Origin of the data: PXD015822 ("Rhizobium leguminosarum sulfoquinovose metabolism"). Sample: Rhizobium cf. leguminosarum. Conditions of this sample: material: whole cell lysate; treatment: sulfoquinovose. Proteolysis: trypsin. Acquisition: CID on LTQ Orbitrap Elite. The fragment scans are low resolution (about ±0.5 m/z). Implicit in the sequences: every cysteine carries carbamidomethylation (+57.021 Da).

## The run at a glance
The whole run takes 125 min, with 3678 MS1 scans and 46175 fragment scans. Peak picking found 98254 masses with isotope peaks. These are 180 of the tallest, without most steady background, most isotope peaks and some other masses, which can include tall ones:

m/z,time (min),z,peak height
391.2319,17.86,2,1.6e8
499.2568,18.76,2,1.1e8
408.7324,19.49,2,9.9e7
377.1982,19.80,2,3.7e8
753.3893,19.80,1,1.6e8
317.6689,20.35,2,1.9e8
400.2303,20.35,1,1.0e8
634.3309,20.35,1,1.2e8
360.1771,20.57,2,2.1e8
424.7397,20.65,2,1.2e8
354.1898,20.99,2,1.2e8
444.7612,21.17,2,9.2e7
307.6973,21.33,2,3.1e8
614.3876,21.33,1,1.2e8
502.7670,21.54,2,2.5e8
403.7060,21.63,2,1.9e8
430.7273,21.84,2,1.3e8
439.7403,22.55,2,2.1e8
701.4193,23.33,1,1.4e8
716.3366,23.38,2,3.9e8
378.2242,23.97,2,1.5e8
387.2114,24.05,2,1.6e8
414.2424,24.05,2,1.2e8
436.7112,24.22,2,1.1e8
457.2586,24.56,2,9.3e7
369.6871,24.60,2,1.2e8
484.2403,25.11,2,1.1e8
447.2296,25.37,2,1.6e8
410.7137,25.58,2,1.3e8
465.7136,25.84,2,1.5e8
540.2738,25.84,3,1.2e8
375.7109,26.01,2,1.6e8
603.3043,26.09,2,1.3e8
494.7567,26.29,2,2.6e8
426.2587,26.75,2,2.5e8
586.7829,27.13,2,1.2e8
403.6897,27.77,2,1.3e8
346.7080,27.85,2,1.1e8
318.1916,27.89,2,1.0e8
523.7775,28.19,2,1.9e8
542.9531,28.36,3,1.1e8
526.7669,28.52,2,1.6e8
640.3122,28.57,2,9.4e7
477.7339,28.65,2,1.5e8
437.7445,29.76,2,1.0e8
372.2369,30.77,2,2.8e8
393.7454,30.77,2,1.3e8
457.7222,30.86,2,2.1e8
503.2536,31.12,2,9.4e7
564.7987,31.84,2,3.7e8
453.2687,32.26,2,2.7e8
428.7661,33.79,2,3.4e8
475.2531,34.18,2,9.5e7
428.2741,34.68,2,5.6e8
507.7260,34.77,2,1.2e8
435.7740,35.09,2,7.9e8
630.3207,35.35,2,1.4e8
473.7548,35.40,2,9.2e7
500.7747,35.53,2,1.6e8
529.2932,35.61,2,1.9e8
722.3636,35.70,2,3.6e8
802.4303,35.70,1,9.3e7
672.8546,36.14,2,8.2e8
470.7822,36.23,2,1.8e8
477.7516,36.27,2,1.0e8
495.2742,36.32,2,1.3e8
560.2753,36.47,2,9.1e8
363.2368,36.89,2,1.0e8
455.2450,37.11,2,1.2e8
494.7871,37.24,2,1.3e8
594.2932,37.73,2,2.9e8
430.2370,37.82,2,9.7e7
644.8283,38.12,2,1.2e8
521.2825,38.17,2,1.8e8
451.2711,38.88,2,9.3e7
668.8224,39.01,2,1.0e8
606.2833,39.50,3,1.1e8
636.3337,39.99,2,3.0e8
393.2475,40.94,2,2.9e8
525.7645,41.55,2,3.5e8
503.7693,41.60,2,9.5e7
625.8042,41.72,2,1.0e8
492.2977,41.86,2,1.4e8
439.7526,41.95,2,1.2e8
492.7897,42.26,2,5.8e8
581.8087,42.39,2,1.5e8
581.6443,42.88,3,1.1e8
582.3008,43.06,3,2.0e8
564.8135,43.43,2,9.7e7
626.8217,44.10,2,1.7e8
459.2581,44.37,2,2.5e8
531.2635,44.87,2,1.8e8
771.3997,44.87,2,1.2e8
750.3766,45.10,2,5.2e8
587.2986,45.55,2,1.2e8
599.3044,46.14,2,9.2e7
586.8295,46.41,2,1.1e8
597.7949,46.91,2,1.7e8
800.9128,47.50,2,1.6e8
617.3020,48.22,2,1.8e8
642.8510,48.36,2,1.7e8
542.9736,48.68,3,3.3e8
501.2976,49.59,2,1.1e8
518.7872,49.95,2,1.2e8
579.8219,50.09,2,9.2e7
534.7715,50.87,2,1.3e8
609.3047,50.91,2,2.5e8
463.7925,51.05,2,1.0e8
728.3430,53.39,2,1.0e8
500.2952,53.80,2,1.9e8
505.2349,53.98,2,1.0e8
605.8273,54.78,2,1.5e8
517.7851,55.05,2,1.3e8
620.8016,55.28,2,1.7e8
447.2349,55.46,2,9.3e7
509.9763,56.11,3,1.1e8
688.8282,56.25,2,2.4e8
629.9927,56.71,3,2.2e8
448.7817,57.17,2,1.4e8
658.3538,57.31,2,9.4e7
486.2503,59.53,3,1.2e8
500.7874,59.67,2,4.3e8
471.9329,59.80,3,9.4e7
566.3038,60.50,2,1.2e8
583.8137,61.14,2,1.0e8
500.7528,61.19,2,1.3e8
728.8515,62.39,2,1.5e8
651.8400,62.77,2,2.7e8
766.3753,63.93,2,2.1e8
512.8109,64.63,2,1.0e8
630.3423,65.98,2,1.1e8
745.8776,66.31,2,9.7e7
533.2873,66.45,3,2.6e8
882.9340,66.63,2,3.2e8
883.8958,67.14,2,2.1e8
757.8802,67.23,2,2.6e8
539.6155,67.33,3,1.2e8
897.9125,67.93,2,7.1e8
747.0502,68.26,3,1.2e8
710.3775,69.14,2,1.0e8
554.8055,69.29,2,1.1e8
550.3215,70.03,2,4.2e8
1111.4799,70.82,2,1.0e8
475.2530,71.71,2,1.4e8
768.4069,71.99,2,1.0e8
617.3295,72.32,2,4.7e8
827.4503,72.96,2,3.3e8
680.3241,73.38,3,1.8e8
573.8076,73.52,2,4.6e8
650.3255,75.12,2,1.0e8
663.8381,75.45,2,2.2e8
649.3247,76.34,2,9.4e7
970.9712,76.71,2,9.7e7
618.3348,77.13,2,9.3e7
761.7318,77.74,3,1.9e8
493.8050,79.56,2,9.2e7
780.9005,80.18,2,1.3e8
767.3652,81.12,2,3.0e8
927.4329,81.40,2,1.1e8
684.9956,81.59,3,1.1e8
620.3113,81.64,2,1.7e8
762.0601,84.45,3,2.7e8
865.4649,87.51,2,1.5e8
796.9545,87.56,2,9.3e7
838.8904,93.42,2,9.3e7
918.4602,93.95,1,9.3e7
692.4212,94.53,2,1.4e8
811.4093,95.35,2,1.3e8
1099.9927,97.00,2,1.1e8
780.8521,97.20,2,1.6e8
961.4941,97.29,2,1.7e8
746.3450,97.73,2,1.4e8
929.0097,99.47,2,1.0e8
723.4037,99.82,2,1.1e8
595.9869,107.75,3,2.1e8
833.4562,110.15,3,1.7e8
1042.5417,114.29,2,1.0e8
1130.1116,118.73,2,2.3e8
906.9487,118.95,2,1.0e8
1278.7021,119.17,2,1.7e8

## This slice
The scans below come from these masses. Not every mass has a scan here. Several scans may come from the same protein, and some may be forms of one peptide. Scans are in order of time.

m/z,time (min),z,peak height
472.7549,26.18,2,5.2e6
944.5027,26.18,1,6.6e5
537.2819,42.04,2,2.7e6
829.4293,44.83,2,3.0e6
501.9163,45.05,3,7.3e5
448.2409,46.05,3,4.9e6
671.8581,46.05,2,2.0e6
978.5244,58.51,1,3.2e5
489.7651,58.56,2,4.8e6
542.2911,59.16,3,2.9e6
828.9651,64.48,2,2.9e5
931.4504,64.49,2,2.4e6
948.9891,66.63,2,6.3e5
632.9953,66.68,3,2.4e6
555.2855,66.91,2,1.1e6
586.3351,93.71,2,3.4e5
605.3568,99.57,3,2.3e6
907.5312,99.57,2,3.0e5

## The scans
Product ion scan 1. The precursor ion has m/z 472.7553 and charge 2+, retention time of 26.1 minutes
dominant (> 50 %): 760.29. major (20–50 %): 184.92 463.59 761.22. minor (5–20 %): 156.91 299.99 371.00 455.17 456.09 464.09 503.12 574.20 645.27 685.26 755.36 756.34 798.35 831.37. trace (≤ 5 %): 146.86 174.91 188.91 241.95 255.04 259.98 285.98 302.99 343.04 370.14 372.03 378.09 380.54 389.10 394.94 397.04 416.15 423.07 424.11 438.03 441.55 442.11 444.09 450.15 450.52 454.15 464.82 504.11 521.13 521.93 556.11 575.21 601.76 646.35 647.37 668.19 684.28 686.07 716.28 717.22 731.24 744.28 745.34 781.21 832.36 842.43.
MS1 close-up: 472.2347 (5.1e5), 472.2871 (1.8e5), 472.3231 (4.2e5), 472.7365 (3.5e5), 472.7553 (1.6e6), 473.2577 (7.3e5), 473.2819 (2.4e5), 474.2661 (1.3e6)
Match: LADAANELK
ID confidence: 99%
Assigned peaks: 259.98: y2, 503.12: y4, 574.20: y5, 645.27: y6, 760.29: y7, 831.37: y8, 184.92: b2, 299.99: b3, 442.11: b5, 685.26: b7, 798.35: b8, 668.19: b7-NH3, 781.21: b8-NH3, 156.91: a2, 463.59: p-H2O²⁺, 575.21: y5+i, 646.35: y6+i, 686.07: b7+i, 761.22: y7+i, 832.36: y8+i

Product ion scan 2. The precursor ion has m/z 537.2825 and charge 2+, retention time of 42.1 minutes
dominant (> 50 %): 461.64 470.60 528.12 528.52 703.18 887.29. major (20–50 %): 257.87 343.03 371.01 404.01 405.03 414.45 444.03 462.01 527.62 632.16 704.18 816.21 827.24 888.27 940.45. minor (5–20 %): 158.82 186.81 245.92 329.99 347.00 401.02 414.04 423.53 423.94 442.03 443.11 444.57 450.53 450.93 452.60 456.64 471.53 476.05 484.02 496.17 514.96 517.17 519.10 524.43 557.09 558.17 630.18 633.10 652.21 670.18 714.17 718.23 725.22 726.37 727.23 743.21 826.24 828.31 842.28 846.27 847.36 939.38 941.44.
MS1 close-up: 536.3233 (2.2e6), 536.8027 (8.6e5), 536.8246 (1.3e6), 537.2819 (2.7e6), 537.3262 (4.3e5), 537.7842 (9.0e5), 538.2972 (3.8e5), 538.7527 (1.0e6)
Match: SVAIADLGGDR
ID confidence: 99%
Assigned peaks: 347.00: y3, 404.01: y4, 517.17: y5, 632.16: y6, 703.18: y7, 816.21: y8, 887.29: y9, 444.03: y9²⁺, 186.81: b2, 257.87: b3, 371.01: b4, 442.03: b5, 557.09: b6, 670.18: b7, 727.23: b8, 329.99: y3-NH3, 652.21: b7-H2O, 158.82: a2, 343.03: a4, 414.04: a5, 528.12: p-H2O²⁺, 443.11: b5+i, 633.10: y6+i, 704.18: y7+i, 888.27: y9+i

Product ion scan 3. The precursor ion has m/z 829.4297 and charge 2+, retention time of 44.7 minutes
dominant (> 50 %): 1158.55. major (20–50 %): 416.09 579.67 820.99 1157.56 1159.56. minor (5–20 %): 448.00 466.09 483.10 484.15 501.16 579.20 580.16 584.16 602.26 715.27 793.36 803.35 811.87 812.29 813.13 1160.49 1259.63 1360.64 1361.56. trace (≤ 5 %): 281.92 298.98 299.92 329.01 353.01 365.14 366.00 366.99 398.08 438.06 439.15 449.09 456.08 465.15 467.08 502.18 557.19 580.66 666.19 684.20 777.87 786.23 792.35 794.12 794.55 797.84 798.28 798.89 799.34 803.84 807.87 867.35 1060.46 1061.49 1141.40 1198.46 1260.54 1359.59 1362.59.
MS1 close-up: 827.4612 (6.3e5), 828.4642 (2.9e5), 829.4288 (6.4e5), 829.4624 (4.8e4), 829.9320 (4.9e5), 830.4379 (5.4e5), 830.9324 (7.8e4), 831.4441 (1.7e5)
Match: QGITTPPGNPAYNISK
ID confidence: 90%
Assigned peaks: 792.35: y7, 1157.56: y11, 579.67: y11²⁺, 1359.59: y13, 298.98: b3, 501.16: b5, 580.16: b6-H2O

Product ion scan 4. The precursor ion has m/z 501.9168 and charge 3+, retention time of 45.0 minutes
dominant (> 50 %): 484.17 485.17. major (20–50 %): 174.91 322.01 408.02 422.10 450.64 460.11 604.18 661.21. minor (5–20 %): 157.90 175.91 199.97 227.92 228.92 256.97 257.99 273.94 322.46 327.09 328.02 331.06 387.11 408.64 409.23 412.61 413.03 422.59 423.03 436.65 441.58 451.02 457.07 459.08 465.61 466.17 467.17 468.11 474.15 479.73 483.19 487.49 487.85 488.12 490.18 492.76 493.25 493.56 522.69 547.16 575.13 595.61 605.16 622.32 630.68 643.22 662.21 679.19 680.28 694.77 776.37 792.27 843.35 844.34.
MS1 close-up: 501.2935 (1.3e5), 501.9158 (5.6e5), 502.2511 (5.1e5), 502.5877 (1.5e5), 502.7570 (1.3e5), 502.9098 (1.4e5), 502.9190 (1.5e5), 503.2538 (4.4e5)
Match: no reliable match

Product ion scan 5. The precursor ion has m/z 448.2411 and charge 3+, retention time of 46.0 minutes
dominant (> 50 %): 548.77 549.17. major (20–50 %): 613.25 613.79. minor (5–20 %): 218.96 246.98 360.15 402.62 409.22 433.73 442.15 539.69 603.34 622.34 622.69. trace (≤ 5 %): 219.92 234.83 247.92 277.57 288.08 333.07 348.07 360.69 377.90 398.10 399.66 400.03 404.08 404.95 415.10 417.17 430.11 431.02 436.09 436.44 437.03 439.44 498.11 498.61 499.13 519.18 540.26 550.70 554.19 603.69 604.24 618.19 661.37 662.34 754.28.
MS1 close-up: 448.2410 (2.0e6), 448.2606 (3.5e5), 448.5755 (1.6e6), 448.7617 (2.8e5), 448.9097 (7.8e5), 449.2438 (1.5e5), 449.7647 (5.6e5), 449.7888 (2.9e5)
Match: VFTEALQHELR
ID confidence: 99%
Assigned peaks: 554.19: y4, 433.73: y7²⁺, 498.11: y8²⁺, 548.77: y9²⁺, 622.69: y10²⁺, 246.98: b2, 348.07: b3, 613.25: y10-H2O²⁺, 409.22: y10-H2O³⁺, 218.96: a2

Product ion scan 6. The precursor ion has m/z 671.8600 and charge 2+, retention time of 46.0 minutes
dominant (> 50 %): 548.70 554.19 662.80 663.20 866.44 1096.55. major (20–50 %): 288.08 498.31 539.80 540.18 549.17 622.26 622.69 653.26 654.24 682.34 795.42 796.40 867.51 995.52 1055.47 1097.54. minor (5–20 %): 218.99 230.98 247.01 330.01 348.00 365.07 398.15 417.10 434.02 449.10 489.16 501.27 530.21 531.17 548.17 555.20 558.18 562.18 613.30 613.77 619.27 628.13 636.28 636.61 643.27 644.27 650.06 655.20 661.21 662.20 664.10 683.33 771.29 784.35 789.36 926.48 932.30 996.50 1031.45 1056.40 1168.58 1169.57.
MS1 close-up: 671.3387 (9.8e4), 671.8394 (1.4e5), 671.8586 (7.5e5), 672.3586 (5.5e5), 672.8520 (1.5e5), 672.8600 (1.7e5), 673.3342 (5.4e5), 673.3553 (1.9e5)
The same neutral mass as scan 5, in a different charge state and at about the same time. The peaks in common include scan 5's b2, y4, y8²⁺, y9²⁺ and y10²⁺.
Match: VFTEALQHELR
ID confidence: 99%
Assigned peaks: 288.08: y2, 417.10: y3, 554.19: y4, 682.34: y5, 795.42: y6, 398.15: y6²⁺, 866.44: y7, 995.52: y8, 498.31: y8²⁺, 1096.55: y9, 548.70: y9²⁺, 622.26: y10²⁺, 247.01: b2, 548.17: b5, 661.21: b6, 789.36: b7, 926.48: b8, 1055.47: b9, 1168.58: b10, 330.01: b3-H2O, 530.21: b5-H2O, 643.27: b6-H2O, 771.29: b7-H2O, 449.10: a4, 663.20: p-H2O²⁺, 555.20: y4+i, 683.33: y5+i, 796.40: y6+i, 867.51: y7+i, 996.50: y8+i, 1056.40: b9+i, 1097.54: y9+i, 1169.57: b10+i

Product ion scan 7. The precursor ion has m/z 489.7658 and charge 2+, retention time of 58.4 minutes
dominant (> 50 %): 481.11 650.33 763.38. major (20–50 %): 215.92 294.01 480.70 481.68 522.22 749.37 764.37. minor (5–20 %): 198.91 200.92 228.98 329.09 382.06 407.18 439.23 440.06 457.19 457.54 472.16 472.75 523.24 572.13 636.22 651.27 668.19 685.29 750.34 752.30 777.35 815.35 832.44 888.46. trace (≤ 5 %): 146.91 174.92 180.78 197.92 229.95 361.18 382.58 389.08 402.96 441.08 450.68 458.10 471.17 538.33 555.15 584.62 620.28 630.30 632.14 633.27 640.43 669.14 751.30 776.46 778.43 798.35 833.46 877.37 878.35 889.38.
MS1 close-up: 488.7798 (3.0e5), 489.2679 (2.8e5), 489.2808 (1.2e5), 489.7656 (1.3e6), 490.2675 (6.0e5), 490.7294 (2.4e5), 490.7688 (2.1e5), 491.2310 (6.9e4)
Match: TNIQDIFK
ID confidence: 99%
Assigned peaks: 294.01: y2, 407.18: y3, 522.22: y4, 650.33: y5, 763.38: y6, 382.06: y6²⁺, 877.37: y7, 215.92: b2, 329.09: b3, 457.19: b4, 572.13: b5, 685.29: b6, 832.44: b7, 633.27: y5-NH3, 197.92: b2-H2O, 198.91: b2-NH3, 555.15: b5-NH3, 668.19: b6-NH3, 815.35: b7-NH3, 439.23: y7²⁺ or b4-H2O, 481.11: p-H2O²⁺, 523.24: y4+i, 651.27: y5+i, 764.37: y6+i, 833.46: b7+i

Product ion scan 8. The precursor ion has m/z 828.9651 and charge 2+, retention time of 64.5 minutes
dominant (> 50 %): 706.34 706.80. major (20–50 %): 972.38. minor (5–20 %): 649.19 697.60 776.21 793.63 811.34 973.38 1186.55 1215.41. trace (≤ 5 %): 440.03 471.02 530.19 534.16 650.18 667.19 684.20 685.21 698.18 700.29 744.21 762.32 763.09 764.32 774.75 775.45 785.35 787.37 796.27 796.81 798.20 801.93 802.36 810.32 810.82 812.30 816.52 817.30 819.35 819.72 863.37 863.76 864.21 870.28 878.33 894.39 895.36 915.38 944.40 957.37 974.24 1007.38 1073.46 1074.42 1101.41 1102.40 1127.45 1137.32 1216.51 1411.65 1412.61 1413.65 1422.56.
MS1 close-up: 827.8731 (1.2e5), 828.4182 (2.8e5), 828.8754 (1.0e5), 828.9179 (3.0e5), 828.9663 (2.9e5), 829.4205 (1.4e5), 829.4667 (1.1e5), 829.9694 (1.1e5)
Match: SNVAVITGGASGIGLAAAK
ID confidence: 90%
Assigned peaks: 530.19: y6, 700.29: y8, 787.37: y9, 915.38: y11, 972.38: y12, 1073.46: y13, 1186.55: y14, 870.28: b10, 957.37: b11, 1127.45: b13, 667.19: b7-H2O, 1411.65: a17, 973.38: y12+i, 1074.42: y13+i

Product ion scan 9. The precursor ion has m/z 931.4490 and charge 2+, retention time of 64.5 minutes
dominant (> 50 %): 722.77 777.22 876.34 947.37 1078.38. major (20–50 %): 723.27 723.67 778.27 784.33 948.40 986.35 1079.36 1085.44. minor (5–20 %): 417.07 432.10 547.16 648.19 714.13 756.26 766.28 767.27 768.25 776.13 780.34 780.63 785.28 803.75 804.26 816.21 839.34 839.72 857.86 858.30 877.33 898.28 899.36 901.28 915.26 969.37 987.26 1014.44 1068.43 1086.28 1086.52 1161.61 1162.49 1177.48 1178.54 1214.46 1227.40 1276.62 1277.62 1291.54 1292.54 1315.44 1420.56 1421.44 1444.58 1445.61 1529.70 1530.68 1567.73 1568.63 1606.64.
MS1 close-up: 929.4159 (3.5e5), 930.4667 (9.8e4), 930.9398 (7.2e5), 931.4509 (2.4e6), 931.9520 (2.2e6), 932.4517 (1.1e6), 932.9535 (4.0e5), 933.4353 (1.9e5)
Match: AIAGEENVMAVETDVASR
ID confidence: 99%
Assigned peaks: 432.10: y4, 547.16: y5, 648.19: y6, 777.22: y7, 876.34: y8, 947.37: y9, 1078.38: y10, 1177.48: y11, 1291.54: y12, 1420.56: y13, 1606.64: y15, 803.75: y15²⁺, 839.34: y16²⁺, 784.33: b8, 915.26: b9, 986.35: b10, 1085.44: b11, 1214.46: b12, 1315.44: b13, 1529.70: b15, 858.30: y8-H2O, 766.28: b8-H2O, 767.27: b8-NH3, 898.28: b9-NH3, 969.37: b10-NH3, 1068.43: b11-NH3, 756.26: a8, 768.25: b8-NH3+i, 778.27: y7+i, 785.28: b8+i, 877.33: y8+i, 899.36: b9-NH3+i, 948.40: y9+i, 987.26: b10+i, 1079.36: y10+i, 1086.28: b11+i, 1178.54: y11+i, 1292.54: y12+i, 1421.44: y13+i

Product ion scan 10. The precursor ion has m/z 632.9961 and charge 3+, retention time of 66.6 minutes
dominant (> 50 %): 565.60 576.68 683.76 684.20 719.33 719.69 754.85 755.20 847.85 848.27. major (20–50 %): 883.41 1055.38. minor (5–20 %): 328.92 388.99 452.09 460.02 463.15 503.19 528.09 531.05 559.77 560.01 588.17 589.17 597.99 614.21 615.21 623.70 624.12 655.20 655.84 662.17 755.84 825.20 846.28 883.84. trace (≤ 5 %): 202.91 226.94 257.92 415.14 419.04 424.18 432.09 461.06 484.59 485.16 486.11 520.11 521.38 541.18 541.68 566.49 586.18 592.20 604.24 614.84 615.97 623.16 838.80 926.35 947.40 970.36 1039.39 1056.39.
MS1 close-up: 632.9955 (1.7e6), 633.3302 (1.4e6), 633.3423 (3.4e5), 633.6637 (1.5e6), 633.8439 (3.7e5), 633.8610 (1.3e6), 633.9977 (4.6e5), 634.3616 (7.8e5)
Match: MAWAAGDIIENRPPLSR
ID confidence: 99%
Assigned peaks: 484.59: y8²⁺, 541.18: y9²⁺, 597.99: y10²⁺, 655.20: y11²⁺, 683.76: y12²⁺, 719.33: y13²⁺, 754.85: y14²⁺, 847.85: y15²⁺, 565.60: y15³⁺, 883.41: y16²⁺, 202.91: b2, 388.99: b3, 460.02: b4, 531.05: b5, 588.17: b6, 461.06: b4+i

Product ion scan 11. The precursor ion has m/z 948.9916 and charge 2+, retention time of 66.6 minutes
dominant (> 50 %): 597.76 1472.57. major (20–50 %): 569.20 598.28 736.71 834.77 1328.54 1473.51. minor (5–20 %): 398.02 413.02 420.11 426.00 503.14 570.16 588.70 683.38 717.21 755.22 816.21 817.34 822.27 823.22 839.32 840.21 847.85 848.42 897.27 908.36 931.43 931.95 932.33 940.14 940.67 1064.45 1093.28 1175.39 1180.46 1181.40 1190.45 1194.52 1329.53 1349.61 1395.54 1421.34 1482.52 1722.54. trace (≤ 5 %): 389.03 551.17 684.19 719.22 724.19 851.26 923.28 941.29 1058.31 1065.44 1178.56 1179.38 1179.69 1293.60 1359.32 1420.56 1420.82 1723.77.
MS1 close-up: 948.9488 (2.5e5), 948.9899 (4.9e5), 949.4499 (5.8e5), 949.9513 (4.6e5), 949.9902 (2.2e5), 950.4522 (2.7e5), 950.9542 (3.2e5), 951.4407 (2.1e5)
The same neutral mass as scan 10, at another charge and at about the same time. The peaks in common include scan 10's b3, y10²⁺ and y15²⁺.
Match: MAWAAGDIIENRPPLSR
ID confidence: 99%
Assigned peaks: 569.20: y5, 839.32: y7, 1194.52: y10, 597.76: y10²⁺, 847.85: y15²⁺, 389.03: b3, 816.21: b8, 1058.31: b10, 1328.54: b12, 551.17: y5-H2O, 822.27: y7-NH3, 1064.45: y9-NH3, 1349.61: y12-NH3, 1420.56: y13-NH3, 503.14: a5, 940.14: p-H2O²⁺, 823.22: y7-NH3+i, 840.21: y7+i, 1065.44: y9-NH3+i, 1329.53: b12+i

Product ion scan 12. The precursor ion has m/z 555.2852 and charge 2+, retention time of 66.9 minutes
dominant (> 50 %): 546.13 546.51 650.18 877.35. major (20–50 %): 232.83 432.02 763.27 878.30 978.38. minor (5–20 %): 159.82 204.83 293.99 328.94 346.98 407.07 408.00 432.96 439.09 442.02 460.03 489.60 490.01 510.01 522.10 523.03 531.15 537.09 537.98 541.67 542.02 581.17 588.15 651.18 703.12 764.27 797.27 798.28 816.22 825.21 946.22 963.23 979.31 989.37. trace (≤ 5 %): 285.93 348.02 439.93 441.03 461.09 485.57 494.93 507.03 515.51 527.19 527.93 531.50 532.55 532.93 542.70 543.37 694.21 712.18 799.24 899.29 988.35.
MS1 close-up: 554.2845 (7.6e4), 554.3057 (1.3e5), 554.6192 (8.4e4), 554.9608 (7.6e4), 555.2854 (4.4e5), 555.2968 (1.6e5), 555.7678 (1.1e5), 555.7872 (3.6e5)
Against scan 7, the neutral mass is about 131.04 Da heavier. The peaks in common include scan 7's y2, y3, y4, y5, y6 and y7. Shifted by that mass: that scan's b2 to 346.98 (b3 here), b3 to 460.03 (b4 here), b4 to 588.15 (b5 here), b5 to 703.12 (b6 here), b6 to 816.22 (b7 here).
Match: MTNIQDIFK
ID confidence: 99%
Assigned peaks: 293.99: y2, 407.07: y3, 522.10: y4, 650.18: y5, 763.27: y6, 877.35: y7, 439.09: y7²⁺, 978.38: y8, 489.60: y8²⁺, 232.83: b2, 346.98: b3, 460.03: b4, 588.15: b5, 703.12: b6, 816.22: b7, 963.23: b8, 328.94: b3-H2O, 442.02: b4-H2O, 798.28: b7-H2O, 946.22: b8-NH3, 204.83: a2, 432.02: a4, 546.13: p-H2O²⁺, 461.09: b4+i, 523.03: y4+i, 651.18: y5+i, 764.27: y6+i, 878.30: y7+i, 979.31: y8+i

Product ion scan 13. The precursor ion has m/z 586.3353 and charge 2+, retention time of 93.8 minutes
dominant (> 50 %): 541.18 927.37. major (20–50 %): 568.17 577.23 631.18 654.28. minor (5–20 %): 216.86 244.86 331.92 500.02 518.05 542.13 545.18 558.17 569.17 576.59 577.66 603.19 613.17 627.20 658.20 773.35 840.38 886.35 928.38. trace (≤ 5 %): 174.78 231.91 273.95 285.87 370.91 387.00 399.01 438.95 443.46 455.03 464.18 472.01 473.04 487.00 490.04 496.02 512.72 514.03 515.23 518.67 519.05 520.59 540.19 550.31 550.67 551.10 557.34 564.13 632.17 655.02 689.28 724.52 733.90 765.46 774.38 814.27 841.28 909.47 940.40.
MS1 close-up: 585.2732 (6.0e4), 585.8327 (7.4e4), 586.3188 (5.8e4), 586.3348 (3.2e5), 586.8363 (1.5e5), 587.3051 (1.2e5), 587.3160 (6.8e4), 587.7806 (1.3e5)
Match: MISWIPVLGR
ID confidence: 99%
Assigned peaks: 231.91: y2, 541.18: y5, 654.28: y6, 840.38: y7, 927.37: y8, 244.86: b2, 331.92: b3, 518.05: b4, 631.18: b5, 940.40: b8, 909.47: y8-H2O, 500.02: b4-H2O, 613.17: b5-H2O, 216.86: a2, 490.04: a4, 603.19: a5, 577.23: p-H2O²⁺, 542.13: y5+i, 632.17: b5+i, 841.28: y7+i, 928.38: y8+i

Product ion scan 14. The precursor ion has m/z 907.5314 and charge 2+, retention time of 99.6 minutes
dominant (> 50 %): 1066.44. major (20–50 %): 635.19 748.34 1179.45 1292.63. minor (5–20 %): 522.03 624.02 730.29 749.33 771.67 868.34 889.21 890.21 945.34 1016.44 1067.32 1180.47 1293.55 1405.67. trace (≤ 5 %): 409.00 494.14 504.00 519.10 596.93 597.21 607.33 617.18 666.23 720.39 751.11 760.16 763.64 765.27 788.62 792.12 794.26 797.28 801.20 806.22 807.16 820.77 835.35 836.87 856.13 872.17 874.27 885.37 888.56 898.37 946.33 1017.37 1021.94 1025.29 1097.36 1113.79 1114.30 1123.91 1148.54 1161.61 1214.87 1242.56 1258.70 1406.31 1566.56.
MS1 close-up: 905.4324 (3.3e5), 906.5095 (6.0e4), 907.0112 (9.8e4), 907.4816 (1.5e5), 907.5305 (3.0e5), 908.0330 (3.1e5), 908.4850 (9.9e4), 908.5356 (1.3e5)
Match: ISAHLLIPGFVFTGLTK
ID confidence: 99%
Assigned peaks: 519.10: y5, 666.23: y6, 765.27: y7, 1066.44: y10, 1179.45: y11, 1292.63: y12, 1405.67: y13, 771.67: y14²⁺, 409.00: b4, 522.03: b5, 635.19: b6, 748.34: b7, 1148.54: b11, 617.18: b6-H2O, 730.29: b7-H2O, 494.14: a5, 720.39: a7, 898.37: p-H2O²⁺, 749.33: b7+i, 1067.32: y10+i, 1180.47: y11+i, 1293.55: y12+i

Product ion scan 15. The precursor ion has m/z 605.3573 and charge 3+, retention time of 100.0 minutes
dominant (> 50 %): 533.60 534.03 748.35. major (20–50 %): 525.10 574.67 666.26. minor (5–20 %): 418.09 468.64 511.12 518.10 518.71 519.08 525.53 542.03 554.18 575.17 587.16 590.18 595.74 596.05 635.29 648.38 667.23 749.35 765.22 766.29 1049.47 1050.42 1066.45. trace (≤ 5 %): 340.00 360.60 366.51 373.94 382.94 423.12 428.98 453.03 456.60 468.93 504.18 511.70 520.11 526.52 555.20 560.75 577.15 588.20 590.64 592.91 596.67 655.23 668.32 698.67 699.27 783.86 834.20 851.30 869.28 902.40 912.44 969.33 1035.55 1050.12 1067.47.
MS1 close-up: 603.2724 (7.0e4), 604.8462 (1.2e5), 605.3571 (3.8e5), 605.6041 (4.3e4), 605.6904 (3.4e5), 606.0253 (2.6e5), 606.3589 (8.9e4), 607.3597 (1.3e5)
The same neutral mass as scan 14, in a different charge state and at about the same time. Recurring here: scan 14's b6, b7, y6, y7 and y10.
Match: ISAHLLIPGFVFTGLTK
ID confidence: 99%
Assigned peaks: 418.09: y4, 666.26: y6, 765.22: y7, 912.44: y8, 456.60: y8²⁺, 969.33: y9, 1066.45: y10, 533.60: y10²⁺, 590.18: y11²⁺, 635.29: b6, 748.35: b7, 423.12: b8²⁺, 902.40: b9, 1049.47: b10, 525.53: b10²⁺, 574.67: b11²⁺, 783.86: b15²⁺, 504.18: b5-H2O, 667.23: y6+i, 749.35: b7+i, 766.29: y7+i, 1067.47: y10+i

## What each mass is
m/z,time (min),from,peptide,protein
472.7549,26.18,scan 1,LADAANELK,SDR family NAD(P)-dependent oxidoreductase (A0A7K3VMC0)
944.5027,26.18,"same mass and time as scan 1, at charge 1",LADAANELK,SDR family NAD(P)-dependent oxidoreductase (A0A7K3VMC0)
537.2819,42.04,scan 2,SVAIADLGGDR,SDR family NAD(P)-dependent oxidoreductase (A0A7K3VMC0)
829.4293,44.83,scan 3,QGITTPPGNPAYNISK,SDR family NAD(P)-dependent oxidoreductase (A0A7K3VMC0)
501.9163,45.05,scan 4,not assigned,-
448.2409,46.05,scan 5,VFTEALQHELR,SDR family NAD(P)-dependent oxidoreductase (A0A7K3VMC0)
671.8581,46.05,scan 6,VFTEALQHELR,SDR family NAD(P)-dependent oxidoreductase (A0A7K3VMC0)
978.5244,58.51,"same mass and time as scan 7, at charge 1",TNIQDIFK,SDR family NAD(P)-dependent oxidoreductase (A0A7K3VMC0)
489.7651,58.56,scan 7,TNIQDIFK,SDR family NAD(P)-dependent oxidoreductase (A0A7K3VMC0)
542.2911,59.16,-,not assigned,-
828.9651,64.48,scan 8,SNVAVITGGASGIGLAAAK,SDR family NAD(P)-dependent oxidoreductase (A0A7K3VMC0)
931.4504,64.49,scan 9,AIAGEENVMAVETDVASR,SDR family NAD(P)-dependent oxidoreductase (A0A7K3VMC0)
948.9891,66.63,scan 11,MAWAAGDIIENRPPLSR,SDR family NAD(P)-dependent oxidoreductase (A0A7K3VMC0)
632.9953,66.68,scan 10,MAWAAGDIIENRPPLSR,SDR family NAD(P)-dependent oxidoreductase (A0A7K3VMC0)
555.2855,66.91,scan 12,MTNIQDIFK,SDR family NAD(P)-dependent oxidoreductase (A0A7K3VMC0)
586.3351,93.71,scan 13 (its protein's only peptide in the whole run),MISWIPVLGR,ABC transporter permease (A0A179BJN3) (rests on one peptide)
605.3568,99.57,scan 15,ISAHLLIPGFVFTGLTK,SDR family NAD(P)-dependent oxidoreductase (A0A7K3VMC0)
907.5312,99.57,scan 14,ISAHLLIPGFVFTGLTK,SDR family NAD(P)-dependent oxidoreductase (A0A7K3VMC0)

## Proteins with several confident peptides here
- Scans 1, 2, 3, 5, 6, 7, 8, 9, 10, 11, 12, 14 and 15: 10 peptides of SDR family NAD(P)-dependent oxidoreductase (GR257_24515, A0A7K3VMC0, Rhizobium leguminosarum). These scans cover residues 1-9, 11-29, 37-74, 151-166, 171-181, 188-204 and 251-267 of its 283 residues.